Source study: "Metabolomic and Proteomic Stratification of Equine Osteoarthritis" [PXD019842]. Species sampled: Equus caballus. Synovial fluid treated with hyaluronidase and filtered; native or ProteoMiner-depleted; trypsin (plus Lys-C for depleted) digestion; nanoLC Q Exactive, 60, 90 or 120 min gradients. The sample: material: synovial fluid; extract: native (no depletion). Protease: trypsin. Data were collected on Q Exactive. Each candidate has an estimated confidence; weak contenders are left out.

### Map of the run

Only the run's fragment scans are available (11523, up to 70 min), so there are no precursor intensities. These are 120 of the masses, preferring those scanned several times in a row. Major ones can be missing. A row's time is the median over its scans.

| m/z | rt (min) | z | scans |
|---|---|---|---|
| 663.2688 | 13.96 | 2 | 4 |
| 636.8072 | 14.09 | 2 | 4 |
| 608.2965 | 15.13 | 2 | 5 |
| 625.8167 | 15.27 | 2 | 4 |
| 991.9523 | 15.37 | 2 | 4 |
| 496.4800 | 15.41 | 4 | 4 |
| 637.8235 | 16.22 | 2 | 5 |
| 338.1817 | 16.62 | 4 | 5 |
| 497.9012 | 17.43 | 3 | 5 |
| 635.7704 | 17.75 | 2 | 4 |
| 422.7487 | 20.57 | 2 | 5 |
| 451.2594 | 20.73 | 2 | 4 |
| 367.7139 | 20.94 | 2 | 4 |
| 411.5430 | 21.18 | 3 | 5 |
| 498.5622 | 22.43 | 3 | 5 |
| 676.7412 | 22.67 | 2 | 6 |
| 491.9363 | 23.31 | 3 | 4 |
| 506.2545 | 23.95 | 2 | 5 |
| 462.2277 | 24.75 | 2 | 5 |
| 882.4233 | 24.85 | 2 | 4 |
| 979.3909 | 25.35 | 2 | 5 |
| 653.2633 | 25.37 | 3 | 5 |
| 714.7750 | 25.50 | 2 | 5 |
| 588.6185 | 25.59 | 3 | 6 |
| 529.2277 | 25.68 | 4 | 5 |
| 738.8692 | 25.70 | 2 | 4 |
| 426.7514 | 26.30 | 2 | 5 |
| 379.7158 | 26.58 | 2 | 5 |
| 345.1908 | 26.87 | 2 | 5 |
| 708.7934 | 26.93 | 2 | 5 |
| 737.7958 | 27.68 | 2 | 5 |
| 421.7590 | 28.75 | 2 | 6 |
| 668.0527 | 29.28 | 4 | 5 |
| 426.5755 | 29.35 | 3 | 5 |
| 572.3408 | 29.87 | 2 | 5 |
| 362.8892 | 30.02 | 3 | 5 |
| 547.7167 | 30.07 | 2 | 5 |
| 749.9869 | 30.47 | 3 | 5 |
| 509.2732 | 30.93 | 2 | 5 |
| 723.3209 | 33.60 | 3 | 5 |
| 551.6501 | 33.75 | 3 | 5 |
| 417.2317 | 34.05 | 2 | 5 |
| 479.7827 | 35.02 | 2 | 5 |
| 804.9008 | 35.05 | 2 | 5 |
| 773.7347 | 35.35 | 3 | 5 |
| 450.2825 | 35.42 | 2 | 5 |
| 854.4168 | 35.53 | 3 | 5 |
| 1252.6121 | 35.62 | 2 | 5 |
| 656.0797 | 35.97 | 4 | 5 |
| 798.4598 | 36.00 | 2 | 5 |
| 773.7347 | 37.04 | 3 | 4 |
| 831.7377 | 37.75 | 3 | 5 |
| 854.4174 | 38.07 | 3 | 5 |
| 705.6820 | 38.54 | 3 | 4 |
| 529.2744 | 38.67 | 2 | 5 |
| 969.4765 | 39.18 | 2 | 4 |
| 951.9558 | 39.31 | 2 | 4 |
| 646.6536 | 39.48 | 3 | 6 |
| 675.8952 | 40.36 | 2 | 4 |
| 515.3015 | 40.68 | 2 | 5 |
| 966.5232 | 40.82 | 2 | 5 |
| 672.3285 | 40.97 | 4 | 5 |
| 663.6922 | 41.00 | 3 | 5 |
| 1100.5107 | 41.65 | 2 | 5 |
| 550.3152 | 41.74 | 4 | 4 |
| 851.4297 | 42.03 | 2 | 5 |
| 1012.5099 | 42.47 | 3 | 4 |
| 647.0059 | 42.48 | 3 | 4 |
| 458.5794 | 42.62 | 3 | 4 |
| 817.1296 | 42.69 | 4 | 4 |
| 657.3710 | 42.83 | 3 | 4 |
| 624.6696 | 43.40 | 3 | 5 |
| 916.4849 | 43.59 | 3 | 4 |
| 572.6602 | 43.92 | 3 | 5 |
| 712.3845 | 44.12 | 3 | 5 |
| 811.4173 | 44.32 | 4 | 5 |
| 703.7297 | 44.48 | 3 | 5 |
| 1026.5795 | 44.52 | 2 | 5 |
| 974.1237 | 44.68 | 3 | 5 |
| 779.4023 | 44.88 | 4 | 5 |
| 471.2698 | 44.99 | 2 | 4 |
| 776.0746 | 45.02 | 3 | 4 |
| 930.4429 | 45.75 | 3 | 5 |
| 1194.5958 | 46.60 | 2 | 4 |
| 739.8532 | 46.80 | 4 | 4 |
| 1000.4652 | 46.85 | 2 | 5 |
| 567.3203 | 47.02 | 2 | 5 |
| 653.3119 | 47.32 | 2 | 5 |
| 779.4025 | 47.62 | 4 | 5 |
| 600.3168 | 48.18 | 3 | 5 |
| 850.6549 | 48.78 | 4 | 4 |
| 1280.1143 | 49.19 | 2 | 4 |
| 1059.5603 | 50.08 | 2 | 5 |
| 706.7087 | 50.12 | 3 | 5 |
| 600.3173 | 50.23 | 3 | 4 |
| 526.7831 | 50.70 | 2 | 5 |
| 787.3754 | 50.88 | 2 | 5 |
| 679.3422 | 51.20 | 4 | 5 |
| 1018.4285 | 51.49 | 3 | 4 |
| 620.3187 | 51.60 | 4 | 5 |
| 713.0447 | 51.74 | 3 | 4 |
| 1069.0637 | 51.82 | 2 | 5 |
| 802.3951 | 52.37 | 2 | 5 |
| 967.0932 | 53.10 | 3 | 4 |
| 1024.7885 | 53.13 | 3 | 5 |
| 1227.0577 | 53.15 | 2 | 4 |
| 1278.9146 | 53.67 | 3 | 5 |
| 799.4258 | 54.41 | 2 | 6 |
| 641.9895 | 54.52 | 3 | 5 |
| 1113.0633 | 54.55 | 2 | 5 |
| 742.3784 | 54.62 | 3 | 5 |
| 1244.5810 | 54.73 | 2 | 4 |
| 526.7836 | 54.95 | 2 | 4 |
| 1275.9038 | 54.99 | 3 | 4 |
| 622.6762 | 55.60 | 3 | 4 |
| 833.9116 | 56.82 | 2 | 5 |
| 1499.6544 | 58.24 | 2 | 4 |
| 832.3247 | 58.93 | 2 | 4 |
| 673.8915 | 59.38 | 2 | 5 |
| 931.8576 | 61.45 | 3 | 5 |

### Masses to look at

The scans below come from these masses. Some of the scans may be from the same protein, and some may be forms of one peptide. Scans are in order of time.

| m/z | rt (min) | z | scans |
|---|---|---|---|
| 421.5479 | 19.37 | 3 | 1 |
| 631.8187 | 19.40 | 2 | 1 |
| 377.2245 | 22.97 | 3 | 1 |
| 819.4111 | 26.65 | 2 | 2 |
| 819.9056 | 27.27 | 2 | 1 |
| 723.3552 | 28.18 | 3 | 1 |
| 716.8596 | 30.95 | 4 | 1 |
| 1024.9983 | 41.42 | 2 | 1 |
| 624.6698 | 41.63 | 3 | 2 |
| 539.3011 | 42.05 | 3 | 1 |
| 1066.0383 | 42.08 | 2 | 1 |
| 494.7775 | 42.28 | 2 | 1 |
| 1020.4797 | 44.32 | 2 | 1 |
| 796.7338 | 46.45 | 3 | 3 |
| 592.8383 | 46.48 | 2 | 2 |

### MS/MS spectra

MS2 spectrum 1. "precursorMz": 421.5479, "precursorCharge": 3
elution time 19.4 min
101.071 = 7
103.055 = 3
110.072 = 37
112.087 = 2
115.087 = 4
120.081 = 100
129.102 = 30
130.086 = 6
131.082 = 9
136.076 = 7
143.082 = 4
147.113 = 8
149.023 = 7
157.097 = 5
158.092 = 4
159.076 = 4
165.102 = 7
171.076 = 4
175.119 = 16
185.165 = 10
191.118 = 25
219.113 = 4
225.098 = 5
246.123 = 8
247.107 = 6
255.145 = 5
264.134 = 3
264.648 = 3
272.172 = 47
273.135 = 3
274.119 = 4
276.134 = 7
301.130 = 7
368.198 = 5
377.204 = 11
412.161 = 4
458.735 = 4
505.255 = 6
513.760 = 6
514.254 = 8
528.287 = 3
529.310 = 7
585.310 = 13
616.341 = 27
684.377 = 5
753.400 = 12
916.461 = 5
Possible sequences: {"AFQYHSKEPR": "secure"}
From: Plasminogen (PLG, A0A9L0SQ87)
Ions assigned: imm. Q 101.071; imm. H 110.072; imm. R-NH3 112.087; imm. F 120.081; imm. Y 136.076; y1-NH3 158.092; y1 175.119; a2 191.118; b2 219.113; internal HS 225.098; y2-NH3 255.145; y2 272.172; internal YH-CO 273.135; internal FQ 276.134; internal YH 301.130; y6-H2O++ 368.198; y6++ 377.204; y7++ 458.735; y8-H2O++ 513.760; y8-NH3++ 514.254; y4 529.310; y5 616.341; y6 753.400; y7 916.461

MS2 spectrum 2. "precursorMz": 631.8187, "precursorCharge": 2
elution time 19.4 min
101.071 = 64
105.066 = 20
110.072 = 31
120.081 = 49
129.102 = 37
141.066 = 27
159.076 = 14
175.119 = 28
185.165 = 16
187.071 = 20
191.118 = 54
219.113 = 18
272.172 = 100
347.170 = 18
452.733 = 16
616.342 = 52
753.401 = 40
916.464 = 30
The same neutral mass as scan 1, in a different charge state and at about the same time. Shared peaks include scan 1's b2, y1, y2, y5, y6 and y7.
Possible sequences: {"AFQYHSKEPR": "secure"}
From: Plasminogen (PLG, A0A9L0SQ87)
Ions assigned: imm. Q 101.071; imm. H 110.072; imm. F 120.081; y1 175.119; a2 191.118; b2 219.113; y2 272.172; b3 347.170; y5 616.342; y6 753.401; y7 916.464

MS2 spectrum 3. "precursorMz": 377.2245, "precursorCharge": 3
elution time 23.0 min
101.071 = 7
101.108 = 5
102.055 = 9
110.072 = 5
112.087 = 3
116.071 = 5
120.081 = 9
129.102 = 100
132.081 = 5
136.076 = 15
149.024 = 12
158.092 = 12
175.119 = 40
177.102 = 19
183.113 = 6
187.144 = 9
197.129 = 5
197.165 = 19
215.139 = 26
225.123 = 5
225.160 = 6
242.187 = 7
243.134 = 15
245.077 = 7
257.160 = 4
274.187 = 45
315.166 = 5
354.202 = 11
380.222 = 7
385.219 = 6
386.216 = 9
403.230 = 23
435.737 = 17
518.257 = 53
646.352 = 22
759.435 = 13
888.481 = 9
Possible sequences: {"KIELKDEVR": "secure"}
From: Apolipoprotein B (APOB, A0A3Q2HRX3)
Ions assigned: a1 101.108; imm. E 102.055; imm. R-NH3 112.087; y1-NH3 158.092; y1 175.119; internal IE-CO 215.139; internal IE-H2O 225.123; b2-NH3 225.160; b2 242.187; internal IE 243.134; internal DE 245.077; y2-NH3 257.160; y2 274.187; y5-NH3++ 315.166; b3-NH3 354.202; y6++ 380.222; y3-H2O 385.219; y3 403.230; y7-H2O++ 435.737; y4 518.257; y5 646.352; y6 759.435; y7 888.481

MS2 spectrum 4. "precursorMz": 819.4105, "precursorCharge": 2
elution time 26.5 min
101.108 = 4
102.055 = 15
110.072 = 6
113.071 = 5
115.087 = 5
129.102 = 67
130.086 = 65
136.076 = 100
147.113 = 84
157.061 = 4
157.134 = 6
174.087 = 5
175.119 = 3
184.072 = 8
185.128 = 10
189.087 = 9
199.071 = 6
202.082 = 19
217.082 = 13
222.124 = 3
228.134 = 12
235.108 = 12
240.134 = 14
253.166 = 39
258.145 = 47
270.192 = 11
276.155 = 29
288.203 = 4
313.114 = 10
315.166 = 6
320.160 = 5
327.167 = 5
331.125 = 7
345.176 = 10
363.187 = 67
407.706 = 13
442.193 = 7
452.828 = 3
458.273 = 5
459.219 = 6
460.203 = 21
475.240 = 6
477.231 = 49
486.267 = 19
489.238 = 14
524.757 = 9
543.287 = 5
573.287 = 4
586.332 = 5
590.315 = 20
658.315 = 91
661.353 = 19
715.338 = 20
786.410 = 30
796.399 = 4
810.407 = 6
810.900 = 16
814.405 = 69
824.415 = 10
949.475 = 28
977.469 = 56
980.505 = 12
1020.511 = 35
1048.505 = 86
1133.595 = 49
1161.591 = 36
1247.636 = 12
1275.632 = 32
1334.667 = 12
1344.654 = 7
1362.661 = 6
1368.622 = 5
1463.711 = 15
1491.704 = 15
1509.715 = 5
Possible sequences: {"LRSEGDGVYALNSEK": "secure"}
From: Haptoglobin (LOC100067869, F6XWM5)
Ions assigned: imm. K 101.108; imm. E 102.055; y1-H2O 129.102; y1-NH3 130.086; imm. Y 136.076; y1 147.113; internal AL-CO 157.134; internal NS-CO 174.087; internal NS-H2O 184.072; internal AL 185.128; internal SE-CO 189.087; internal SE-H2O 199.071; internal NS 202.082; internal SE 217.082; internal LN 228.134; internal YA 235.108; b2-NH3 253.166; y2-H2O 258.145; b2 270.192; y2 276.155; internal NSE-H2O 313.114; internal LNS 315.166; internal GVY 320.160; internal NSE 331.125; y3-H2O 345.176; y3 363.187; b8++ 407.706; a4 458.273; y4-H2O 459.219; y4-NH3 460.203; y4 477.231; b4 486.267; b9++ 489.238; b10++ 524.757; b5 543.287; y5-NH3 573.287; y5 590.315; b6 658.315; y6 661.353; b7 715.338; a8 786.410; b8-H2O 796.399; prec-H2O++ 810.407; prec-NH3++ 810.900; b8 814.405; y7 824.415; a9 949.475; b9 977.469; y9 980.505; a10 1020.511; b10 1048.505; a11 1133.595; b11 1161.591; a12 1247.636; b12 1275.632; a13 1334.667; b13-H2O 1344.654; b13 1362.661; y13 1368.622; a14 1463.711; b14 1491.704

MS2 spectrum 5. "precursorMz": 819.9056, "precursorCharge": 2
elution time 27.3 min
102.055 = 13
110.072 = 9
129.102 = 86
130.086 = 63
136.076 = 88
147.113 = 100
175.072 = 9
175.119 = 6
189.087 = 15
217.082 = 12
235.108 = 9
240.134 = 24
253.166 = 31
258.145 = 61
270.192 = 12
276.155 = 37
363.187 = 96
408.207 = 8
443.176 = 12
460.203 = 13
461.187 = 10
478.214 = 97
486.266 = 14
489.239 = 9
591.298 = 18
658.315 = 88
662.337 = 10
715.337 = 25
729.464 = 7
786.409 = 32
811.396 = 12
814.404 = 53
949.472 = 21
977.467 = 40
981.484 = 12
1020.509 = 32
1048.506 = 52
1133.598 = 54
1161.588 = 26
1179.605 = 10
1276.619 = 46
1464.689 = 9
Compared with scan 4, the neutral mass is about 0.99 Da heavier. Recurring here: scan 4's b8, b9, b9++, b10, b11, y1, y2 and y3. Moved by the same mass: that scan's b12 to 1276.619, y4 to 478.214, y5 to 591.298, y6 to 662.337, y9 to 981.484.
Possible sequences: {"LRSEGDGVYALN[Deamidated]SEK": "secure"}
From: Haptoglobin (LOC100067869, F6XWM5)
Ions assigned: imm. E 102.055; y1-H2O 129.102; y1-NH3 130.086; imm. Y 136.076; y1 147.113; internal SE-CO 189.087; internal SE 217.082; internal YA 235.108; b2-NH3 253.166; y2-H2O 258.145; b2 270.192; y2 276.155; y3 363.187; y4-H2O 460.203; y4-NH3 461.187; y4 478.214; b4 486.266; b9++ 489.239; y5 591.298; b6 658.315; y6 662.337; b7 715.337; a8 786.409; prec-NH3++ 811.396; b8 814.404; a9 949.472; b9 977.467; y9 981.484; a10 1020.509; b10 1048.506; a11 1133.598; b11 1161.588; b12 1276.619

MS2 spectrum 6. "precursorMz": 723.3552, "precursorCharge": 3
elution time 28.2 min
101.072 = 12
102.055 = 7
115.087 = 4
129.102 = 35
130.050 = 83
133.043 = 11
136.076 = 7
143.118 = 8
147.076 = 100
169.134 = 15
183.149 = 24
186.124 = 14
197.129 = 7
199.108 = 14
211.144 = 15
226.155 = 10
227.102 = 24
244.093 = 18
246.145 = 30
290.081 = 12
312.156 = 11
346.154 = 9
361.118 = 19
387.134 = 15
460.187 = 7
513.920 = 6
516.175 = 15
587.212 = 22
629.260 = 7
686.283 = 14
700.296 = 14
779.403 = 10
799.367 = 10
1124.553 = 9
Possible sequences: {"LPEC[Carbamidomethyl]EAVC[Carbamidomethyl]GKPKNPVDQVQ": "probable"}
From: Haptoglobin (LOC100067869, F6XWM5)
Ions assigned: imm. Q 101.072; imm. E 102.055; y1-NH3 130.050; imm. C(cam) 133.043; y1 147.076; internal PV-CO 169.134; a2 183.149; internal GK 186.124; internal PV 197.129; internal PE-CO 199.108; b2 211.144; internal KP 226.155; internal PE 227.102; internal DQ 244.093; y2 246.145; internal EC[Carbamidomethyl] 290.081; internal PVD 312.156; internal C[Carbamidomethyl]GK 346.154; internal C[Carbamidomethyl]EA 361.118; internal PEC[Carbamidomethyl] 387.134; internal C[Carbamidomethyl]EAV 460.187; internal PEC[Carbamidomethyl]E 516.175; internal PEC[Carbamidomethyl]EA 587.212; b5 629.260; internal PEC[Carbamidomethyl]EAV 686.283; b6 700.296; b7 799.367

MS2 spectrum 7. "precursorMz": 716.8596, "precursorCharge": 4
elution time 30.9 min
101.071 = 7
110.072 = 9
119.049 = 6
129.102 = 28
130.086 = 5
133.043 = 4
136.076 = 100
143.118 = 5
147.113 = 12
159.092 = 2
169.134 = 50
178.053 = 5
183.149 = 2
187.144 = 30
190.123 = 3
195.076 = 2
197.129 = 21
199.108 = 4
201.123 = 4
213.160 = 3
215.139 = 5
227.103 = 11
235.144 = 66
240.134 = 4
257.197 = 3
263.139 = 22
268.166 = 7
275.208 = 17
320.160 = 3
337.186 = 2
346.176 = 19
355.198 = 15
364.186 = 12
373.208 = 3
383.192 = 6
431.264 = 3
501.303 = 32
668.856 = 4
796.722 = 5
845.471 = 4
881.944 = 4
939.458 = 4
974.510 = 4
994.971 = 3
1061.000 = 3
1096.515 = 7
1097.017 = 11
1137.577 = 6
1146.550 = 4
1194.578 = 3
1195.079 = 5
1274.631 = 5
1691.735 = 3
Possible sequences: {"YVTLPVADQDTC[Carbamidomethyl]VKHYEGSTVPEKK": "secure"}
From: Haptoglobin (LOC100067869, F6XWM5)
Ions assigned: imm. Q 101.071; imm. H 110.072; y1-H2O 129.102; y1-NH3 130.086; imm. C(cam) 133.043; imm. Y 136.076; y1 147.113; internal PV-CO 169.134; internal TL-CO 187.144; internal PV 197.129; internal PE-CO 199.108; internal VT 201.123; internal TL 215.139; internal PE 227.103; a2 235.144; y2-H2O 257.197; b2 263.139; internal PVA 268.166; y2 275.208; internal PEK-H2O 337.186; b3-H2O 346.176; internal PEK 355.198; b3 364.186; internal PVAD 383.192; y4 501.303; y21+++ 796.722; y8 845.471; y15++ 881.944; y16++ 939.458; y9 974.510; y17-NH3++ 994.971; y18++ 1061.000; y19++ 1096.515; y19++ iso1 1097.017; y10 1137.577; y21++ 1194.578; y21++ iso1 1195.079; y11 1274.631

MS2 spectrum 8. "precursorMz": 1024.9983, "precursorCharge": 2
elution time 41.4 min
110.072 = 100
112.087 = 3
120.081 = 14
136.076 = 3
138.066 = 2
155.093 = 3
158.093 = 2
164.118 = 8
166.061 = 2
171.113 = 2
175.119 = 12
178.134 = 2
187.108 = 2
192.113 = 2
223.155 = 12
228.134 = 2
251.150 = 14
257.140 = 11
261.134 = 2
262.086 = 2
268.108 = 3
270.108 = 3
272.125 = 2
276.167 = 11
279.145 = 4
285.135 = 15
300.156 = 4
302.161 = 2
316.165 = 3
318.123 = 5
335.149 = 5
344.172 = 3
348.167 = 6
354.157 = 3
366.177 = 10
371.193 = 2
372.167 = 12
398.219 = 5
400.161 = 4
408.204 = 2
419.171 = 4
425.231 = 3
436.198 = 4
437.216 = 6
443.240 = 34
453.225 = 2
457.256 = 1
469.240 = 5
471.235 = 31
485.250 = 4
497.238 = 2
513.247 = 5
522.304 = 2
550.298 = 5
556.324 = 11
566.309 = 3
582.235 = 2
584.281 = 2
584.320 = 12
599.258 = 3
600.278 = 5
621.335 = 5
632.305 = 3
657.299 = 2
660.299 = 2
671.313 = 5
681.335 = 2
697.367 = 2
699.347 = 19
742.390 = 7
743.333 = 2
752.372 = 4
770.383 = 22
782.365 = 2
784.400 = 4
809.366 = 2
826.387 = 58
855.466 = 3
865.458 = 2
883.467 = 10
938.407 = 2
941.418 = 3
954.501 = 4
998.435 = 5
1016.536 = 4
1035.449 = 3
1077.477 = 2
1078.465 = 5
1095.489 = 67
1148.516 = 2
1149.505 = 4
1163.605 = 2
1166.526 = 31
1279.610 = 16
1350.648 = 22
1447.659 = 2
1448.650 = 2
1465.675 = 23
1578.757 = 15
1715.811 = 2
Possible sequences: {"VSFHLDALAPGDGGLYTC[Carbamidomethyl]R": "secure"}
From: Alpha-1-B glycoprotein (A1BG, F6VJR6)
Ions assigned: imm. H 110.072; imm. R-NH3 112.087; imm. F 120.081; imm. Y 136.076; y1-NH3 158.093; internal GL 171.113; y1 175.119; b2 187.108; internal HL-CO 223.155; internal GGL 228.134; internal HL 251.150; internal FH-CO 257.140; internal TC[Carbamidomethyl] 262.086; internal PGD 270.108; internal FH 285.135; internal LDA 300.156; b3-H2O 316.165; y2-NH3 318.123; y2 335.149; internal SFH-H2O 354.157; internal HLD 366.177; internal DALA 371.193; internal SFH 372.167; internal FHL 398.219; y3-NH3 419.171; y3 436.198; internal HLDA 437.216; a4 443.240; b4-H2O 453.225; b4 471.235; internal SFHL 485.250; internal PGDGGL 497.238; internal FHLD 513.247; a5 556.324; b5-H2O 566.309; y4-NH3 582.235; b5 584.320; y4 599.258; b6-H2O 681.335; b6 699.347; a7 742.390; b7-H2O 752.372; b7 770.383; y7-NH3 809.366; y7 826.387; b8-H2O 865.458; b8 883.467; y8 941.418; b9 954.501; y9 998.435; y10-H2O 1077.477; y10-NH3 1078.465; y10 1095.489; y11-H2O 1148.516; y11-NH3 1149.505; y11 1166.526; y12 1279.610; y13 1350.648; y14-H2O 1447.659; y14-NH3 1448.650; y14 1465.675; y15 1578.757; y16 1715.811

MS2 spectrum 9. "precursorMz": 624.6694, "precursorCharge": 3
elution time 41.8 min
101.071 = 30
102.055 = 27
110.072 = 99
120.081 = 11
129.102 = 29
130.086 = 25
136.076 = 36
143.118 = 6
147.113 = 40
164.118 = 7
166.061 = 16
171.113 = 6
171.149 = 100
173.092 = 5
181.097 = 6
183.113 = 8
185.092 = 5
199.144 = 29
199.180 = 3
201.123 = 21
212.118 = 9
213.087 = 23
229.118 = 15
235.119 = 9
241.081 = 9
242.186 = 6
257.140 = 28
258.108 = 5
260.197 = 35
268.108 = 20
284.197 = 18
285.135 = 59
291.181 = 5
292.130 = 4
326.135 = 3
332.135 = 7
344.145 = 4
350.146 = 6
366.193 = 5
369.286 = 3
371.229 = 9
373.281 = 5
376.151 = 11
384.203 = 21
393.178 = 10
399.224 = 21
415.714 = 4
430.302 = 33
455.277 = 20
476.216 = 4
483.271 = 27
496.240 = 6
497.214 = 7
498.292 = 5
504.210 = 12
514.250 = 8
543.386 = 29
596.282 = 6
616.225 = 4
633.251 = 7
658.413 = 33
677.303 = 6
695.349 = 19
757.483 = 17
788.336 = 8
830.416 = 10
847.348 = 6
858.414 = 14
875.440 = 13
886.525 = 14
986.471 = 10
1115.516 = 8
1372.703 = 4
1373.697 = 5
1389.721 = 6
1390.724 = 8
Possible sequences: {"VVFHPDYQEVDIGLIK": "secure"}
From: Haptoglobin (LOC100067869, F6XWM5)
Ions assigned: imm. Q 101.071; imm. E 102.055; imm. H 110.072; imm. F 120.081; y1-H2O 129.102; y1-NH3 130.086; imm. Y 136.076; internal IG-CO 143.118; y1 147.113; internal IG 171.113; a2 171.149; internal PD-CO 185.092; b2 199.144; internal EV-CO 201.123; internal PD 213.087; internal EV 229.118; internal HP 235.119; y2-H2O 242.186; internal FH-CO 257.140; internal QE 258.108; y2 260.197; internal IGL 284.197; internal FH 285.135; internal YQ 292.130; internal EVD-H2O 326.135; internal EVD 344.145; internal HPD 350.146; y3 373.281; internal PDY 376.151; internal VFH 384.203; internal DIGL 399.224; y4 430.302; a4 455.277; b4 483.271; internal FHPD 497.214; internal PDYQ 504.210; y5 543.386; internal PDYQE 633.251; y6 658.413; b6 695.349; y7 757.483; a7 830.416; b7 858.414; y8 886.525; b8 986.471; b9 1115.516; y12-NH3 1372.703; y12-NH3 iso1 1373.697; y12 1389.721; y12 iso1 1390.724

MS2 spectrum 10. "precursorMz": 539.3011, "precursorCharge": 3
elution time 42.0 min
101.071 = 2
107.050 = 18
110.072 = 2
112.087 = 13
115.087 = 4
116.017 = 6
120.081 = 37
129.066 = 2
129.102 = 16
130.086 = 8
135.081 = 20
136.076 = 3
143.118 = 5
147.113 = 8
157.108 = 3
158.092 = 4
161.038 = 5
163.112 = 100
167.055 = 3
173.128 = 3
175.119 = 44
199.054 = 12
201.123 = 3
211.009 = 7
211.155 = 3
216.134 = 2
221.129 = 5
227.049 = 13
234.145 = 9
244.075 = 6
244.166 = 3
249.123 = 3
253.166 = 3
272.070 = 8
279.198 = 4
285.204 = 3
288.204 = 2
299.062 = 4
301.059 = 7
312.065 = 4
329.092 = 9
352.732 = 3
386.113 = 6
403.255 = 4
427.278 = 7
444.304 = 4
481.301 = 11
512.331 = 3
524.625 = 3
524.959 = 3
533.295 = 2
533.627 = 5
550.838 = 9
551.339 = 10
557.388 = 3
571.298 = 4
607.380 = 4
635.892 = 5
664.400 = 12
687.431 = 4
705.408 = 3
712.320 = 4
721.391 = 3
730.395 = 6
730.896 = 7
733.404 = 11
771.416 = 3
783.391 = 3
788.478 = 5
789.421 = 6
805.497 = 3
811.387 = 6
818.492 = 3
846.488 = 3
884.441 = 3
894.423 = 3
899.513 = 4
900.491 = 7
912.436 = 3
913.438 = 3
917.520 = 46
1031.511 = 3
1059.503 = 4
Possible sequences: no reliable match

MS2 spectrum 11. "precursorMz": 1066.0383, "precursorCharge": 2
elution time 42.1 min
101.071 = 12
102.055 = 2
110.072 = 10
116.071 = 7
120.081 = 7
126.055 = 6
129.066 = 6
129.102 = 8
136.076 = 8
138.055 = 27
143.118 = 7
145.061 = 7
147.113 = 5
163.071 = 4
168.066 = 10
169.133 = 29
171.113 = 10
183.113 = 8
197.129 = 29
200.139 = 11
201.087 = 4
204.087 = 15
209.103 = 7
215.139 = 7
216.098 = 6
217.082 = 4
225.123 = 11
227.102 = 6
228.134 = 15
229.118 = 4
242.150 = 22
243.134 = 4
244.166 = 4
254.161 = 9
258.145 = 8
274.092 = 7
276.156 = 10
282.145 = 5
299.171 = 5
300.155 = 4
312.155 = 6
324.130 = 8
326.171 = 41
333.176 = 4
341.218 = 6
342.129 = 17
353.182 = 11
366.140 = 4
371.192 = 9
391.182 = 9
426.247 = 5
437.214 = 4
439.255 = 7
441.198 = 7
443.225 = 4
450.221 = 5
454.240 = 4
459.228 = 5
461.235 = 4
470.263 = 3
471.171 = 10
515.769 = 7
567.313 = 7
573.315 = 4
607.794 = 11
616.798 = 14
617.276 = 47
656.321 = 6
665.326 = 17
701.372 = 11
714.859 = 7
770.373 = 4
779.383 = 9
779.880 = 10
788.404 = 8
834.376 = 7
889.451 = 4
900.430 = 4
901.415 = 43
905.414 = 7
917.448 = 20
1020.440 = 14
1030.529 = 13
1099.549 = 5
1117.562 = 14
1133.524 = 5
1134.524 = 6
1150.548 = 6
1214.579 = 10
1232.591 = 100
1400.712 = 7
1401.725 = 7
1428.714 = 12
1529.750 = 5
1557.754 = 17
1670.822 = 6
Possible sequences: {"RPTAFQSELSDPVELQVAGS": "secure"}
From: Alpha-1-B glycoprotein (A1BG, F6VJR6)
Ions assigned: imm. Q 101.071; imm. E 102.055; imm. F 120.081; y2-H2O 145.061; y2 163.071; y3-H2O 216.098; internal VAG 228.134; b2 254.161; internal QVA 299.171; internal DPV 312.155; internal PVE 326.171; y4 333.176; internal LQV 341.218; internal ELQ-H2O 353.182; internal ELQ 371.192; b4 426.247; internal PVEL 439.255; internal DPVE 441.198; y5-H2O 443.225; y5 461.235; internal VELQ 470.263; internal PVELQ 567.313; b5 573.315; b11-H2O++ 607.794; b11++ 616.798; b12-H2O++ 656.321; b12++ 665.326; b6 701.372; b13++ 714.859; b14-H2O++ 770.373; b14++ 779.383; b14++ iso1 779.880; b7 788.404; a8 889.451; b8 917.448; b9 1030.529; b10-H2O 1099.549; b10 1117.562; b11-H2O 1214.579; b11 1232.591; a13 1400.712; a13 iso1 1401.725; b13 1428.714; a14 1529.750; b14 1557.754

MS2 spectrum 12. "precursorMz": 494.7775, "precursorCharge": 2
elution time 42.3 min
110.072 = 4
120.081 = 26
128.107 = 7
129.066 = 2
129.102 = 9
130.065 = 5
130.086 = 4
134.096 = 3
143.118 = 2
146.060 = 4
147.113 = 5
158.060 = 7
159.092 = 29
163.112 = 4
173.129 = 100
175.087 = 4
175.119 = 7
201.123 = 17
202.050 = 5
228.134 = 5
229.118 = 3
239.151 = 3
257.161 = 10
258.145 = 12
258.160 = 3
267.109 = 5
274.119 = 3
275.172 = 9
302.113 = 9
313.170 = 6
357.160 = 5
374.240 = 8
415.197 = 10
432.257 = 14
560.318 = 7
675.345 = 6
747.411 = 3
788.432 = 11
Possible sequences: {"SILDWVQK": "secure"}
From: Haptoglobin (LOC100067869, F6XWM5)
Ions assigned: y1-H2O 129.102; y1-NH3 130.086; y1 147.113; imm. W 159.092; a2 173.129; b2 201.123; internal VQ 228.134; internal LD 229.118; y2-H2O 257.161; y2-NH3 258.145; internal DW-CO 274.119; y2 275.172; internal DW 302.113; y3 374.240; internal LDW 415.197; y4 560.318; y5 675.345; y6 788.432

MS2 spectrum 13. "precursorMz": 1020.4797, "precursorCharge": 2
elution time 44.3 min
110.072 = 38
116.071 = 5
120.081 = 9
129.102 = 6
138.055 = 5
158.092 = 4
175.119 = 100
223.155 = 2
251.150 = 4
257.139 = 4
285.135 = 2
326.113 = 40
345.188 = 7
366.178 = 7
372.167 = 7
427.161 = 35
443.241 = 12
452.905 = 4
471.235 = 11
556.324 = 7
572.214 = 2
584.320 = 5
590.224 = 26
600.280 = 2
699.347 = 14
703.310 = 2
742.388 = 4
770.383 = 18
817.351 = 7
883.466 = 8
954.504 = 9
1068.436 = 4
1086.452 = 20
Against scan 8, this peptide measures about 9.04 Da lighter. Shared peaks include that scan's b4, b5, b6, b7, b8, b9 and y1. Shifted by that mass: scan 8's y2 to 326.113, y3 to 427.161, y4 to 590.224, y7 to 817.351, y10 to 1086.452.
Possible sequences: {"VSFHLDALAPGDGGLYTC[Trioxidation]R": "probable"}
From: Alpha-1-B glycoprotein (A1BG, F6VJR6)
Ions assigned: imm. H 110.072; imm. F 120.081; y1-NH3 158.092; y1 175.119; internal HL-CO 223.155; internal HL 251.150; internal FH-CO 257.139; internal FH 285.135; y2 326.113; internal HLD 366.178; internal SFH 372.167; y3 427.161; a4 443.241; b4 471.235; a5 556.324; y4-H2O 572.214; b5 584.320; y4 590.224; b6 699.347; y5 703.310; a7 742.388; b7 770.383; y7 817.351; b8 883.466; b9 954.504; y10-H2O 1068.436; y10 1086.452

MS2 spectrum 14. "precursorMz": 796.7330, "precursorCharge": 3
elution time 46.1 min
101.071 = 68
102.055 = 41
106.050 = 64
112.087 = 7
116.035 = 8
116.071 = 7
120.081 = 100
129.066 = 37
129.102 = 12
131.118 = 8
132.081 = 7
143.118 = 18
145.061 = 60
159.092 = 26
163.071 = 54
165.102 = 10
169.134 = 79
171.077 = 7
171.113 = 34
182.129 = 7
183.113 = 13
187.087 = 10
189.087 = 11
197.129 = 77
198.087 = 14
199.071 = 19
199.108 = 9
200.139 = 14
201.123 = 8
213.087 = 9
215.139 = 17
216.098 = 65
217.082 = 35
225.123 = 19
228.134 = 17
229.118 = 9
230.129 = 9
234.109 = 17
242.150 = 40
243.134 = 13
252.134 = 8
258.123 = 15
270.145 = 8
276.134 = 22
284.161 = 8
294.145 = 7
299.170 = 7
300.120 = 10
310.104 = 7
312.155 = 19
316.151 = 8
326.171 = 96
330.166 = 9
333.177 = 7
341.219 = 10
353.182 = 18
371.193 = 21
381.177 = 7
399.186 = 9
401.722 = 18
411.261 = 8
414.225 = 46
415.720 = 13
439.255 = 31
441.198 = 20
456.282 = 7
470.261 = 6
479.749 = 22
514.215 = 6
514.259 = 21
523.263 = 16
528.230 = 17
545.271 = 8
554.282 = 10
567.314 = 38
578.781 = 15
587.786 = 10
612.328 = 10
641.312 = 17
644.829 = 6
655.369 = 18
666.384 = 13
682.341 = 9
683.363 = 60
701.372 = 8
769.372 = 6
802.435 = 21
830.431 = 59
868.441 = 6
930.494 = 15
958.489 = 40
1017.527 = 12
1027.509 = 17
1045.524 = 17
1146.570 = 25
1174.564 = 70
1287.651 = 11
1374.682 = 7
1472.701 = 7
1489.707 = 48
Relative to scan 11, the neutral mass is about 257.12 Da heavier. The peaks in common include that scan's y2 and y4. Shifted by that mass: that scan's b4 to 683.363 (b6 here), b5 to 830.431 (b7 here), b6 to 958.489 (b8 here), b7 to 1045.524 (b9 here), b8 to 1174.564 (b10 here).
Possible sequences: {"AWRPTAFQSELSDPVELQVAGS": "secure"}
From: Alpha-1-B glycoprotein (A1BG, F6VJR6)
Ions assigned: imm. Q 101.071; imm. E 102.055; y1 106.050; imm. R-NH3 112.087; imm. F 120.081; internal AG 129.066; internal VA-CO 143.118; y2-H2O 145.061; imm. W 159.092; y2 163.071; internal PV-CO 169.134; internal VA 171.113; internal LS-H2O 183.113; internal SE-CO 189.087; internal PV 197.129; internal SE-H2O 199.071; internal PT 199.108; internal QV-CO 200.139; internal LS 201.123; internal DP 213.087; internal EL-CO 215.139; y3-H2O 216.098; internal SE 217.082; internal EL-H2O 225.123; internal QV 228.134; internal VE 229.118; a2 230.129; y3 234.109; internal LQ 242.150; internal EL 243.134; internal PTA-H2O 252.134; b2 258.123; internal PTA 270.145; internal FQ 276.134; internal QVA 299.170; internal SDP 300.120; internal DPV 312.155; internal LSD 316.151; internal PVE 326.171; internal SEL 330.166; y4 333.177; internal LQV 341.219; internal ELQ-H2O 353.182; internal ELQ 371.193; internal SDPV 399.186; b3 414.225; b7++ 415.720; internal PVEL 439.255; internal DPVE 441.198; internal VELQ 470.261; b8++ 479.749; b9-H2O++ 514.259; b9++ 523.263; internal PTAFQ 545.271; internal PVELQ 567.314; b10-H2O++ 578.781; b10++ 587.786; b5 612.328; a6 655.369; internal PVELQV 666.384; b6 683.363; y8 802.435; b7 830.431; a8 930.494; b8 958.489; a9 1017.527; b9-H2O 1027.509; b9 1045.524; a10 1146.570; b10 1174.564; b11 1287.651; b12 1374.682; b13 1489.707

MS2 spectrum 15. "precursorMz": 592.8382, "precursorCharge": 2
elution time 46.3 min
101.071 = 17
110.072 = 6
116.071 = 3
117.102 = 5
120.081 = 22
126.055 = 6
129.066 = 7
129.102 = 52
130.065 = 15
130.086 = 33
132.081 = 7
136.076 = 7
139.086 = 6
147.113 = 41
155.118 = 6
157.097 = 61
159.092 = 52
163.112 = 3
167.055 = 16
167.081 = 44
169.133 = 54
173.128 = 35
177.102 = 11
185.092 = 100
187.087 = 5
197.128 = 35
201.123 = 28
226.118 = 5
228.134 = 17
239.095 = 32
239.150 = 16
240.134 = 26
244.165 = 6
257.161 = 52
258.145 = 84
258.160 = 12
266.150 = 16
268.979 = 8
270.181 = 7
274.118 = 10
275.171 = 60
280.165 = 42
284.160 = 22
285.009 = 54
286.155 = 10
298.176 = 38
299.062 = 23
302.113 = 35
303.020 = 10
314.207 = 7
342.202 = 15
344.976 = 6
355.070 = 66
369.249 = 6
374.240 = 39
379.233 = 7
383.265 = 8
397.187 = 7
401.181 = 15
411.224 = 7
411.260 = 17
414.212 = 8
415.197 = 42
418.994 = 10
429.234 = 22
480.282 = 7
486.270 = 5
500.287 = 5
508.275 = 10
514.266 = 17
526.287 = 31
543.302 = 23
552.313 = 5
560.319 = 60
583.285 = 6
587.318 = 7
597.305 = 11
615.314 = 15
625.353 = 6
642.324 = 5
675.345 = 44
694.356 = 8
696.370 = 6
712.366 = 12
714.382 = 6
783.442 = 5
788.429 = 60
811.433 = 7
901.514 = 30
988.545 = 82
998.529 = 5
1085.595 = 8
Relative to scan 12, this peptide measures about 196.12 Da heavier. Shared peaks include scan 12's y1, y2, y3, y4, y5 and y6.
Possible sequences: {"VPSILDWVQK": "secure"}
From: Haptoglobin (LOC100067869, F6XWM5)
Ions assigned: imm. Q 101.071; y1-H2O 129.102; y1-NH3 130.086; y1 147.113; imm. W 159.092; a2 169.133; b2 197.128; y2-H2O 257.161; y2-NH3 258.145; b3-H2O 266.150; y2 275.171; internal PSI-H2O 280.165; b3 284.160; internal PSI 298.176; internal SIL 314.207; internal ILD 342.202; y3 374.240; b4-H2O 379.233; internal DWV 401.181; internal PSIL 411.260; internal WVQ 414.212; internal LDW 415.197; internal SILD 429.234; internal LDWV 514.266; internal PSILD 526.287; y9++ 543.302; y4 560.319; b6 625.353; y5 675.345; internal PSILDW 712.366; a7 783.442; y6 788.429; b7 811.433; y7 901.514; y8 988.545; y9 1085.595

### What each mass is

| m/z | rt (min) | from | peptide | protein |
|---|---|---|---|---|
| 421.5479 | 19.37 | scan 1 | AFQYHSKEPR | PLG |
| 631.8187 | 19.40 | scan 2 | AFQYHSKEPR | PLG |
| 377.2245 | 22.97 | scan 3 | KIELKDEVR | APOB |
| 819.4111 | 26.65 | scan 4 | LRSEGDGVYALNSEK | Haptoglobin (F6XWM5) |
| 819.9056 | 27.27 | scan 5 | LRSEGDGVYALN[Deamidated]SEK | Haptoglobin (F6XWM5) |
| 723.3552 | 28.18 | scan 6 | LPEC[Carbamidomethyl]EAVC[Carbamidomethyl]GKPKNPVDQVQ | Haptoglobin (F6XWM5) |
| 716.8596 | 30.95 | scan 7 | YVTLPVADQDTC[Carbamidomethyl]VKHYEGSTVPEKK | Haptoglobin (F6XWM5) |
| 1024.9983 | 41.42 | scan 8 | VSFHLDALAPGDGGLYTC[Carbamidomethyl]R | A1BG |
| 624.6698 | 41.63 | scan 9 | VVFHPDYQEVDIGLIK | Haptoglobin (F6XWM5) |
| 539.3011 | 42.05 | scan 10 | no label | - |
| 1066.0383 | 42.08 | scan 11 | RPTAFQSELSDPVELQVAGS | A1BG |
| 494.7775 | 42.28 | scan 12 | SILDWVQK | Haptoglobin (F6XWM5) |
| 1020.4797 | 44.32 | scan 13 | VSFHLDALAPGDGGLYTC[Trioxidation]R | A1BG |
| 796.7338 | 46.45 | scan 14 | AWRPTAFQSELSDPVELQVAGS | A1BG |
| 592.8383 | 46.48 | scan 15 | VPSILDWVQK | Haptoglobin (F6XWM5) |

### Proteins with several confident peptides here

- Scans 4, 5, 6, 7, 9, 12 and 15: 6 peptides of Haptoglobin (LOC100067869, F6XWM5). These scans cover residues 77-91, 102-120, 196-211, 258-282 and 352-361 of its 366 residues.
- Scans 8, 11, 13 and 14: 3 peptides of Alpha-1-B glycoprotein (A1BG, F6VJR6). These scans cover residues 265-283 and 485-506 of its 506 residues.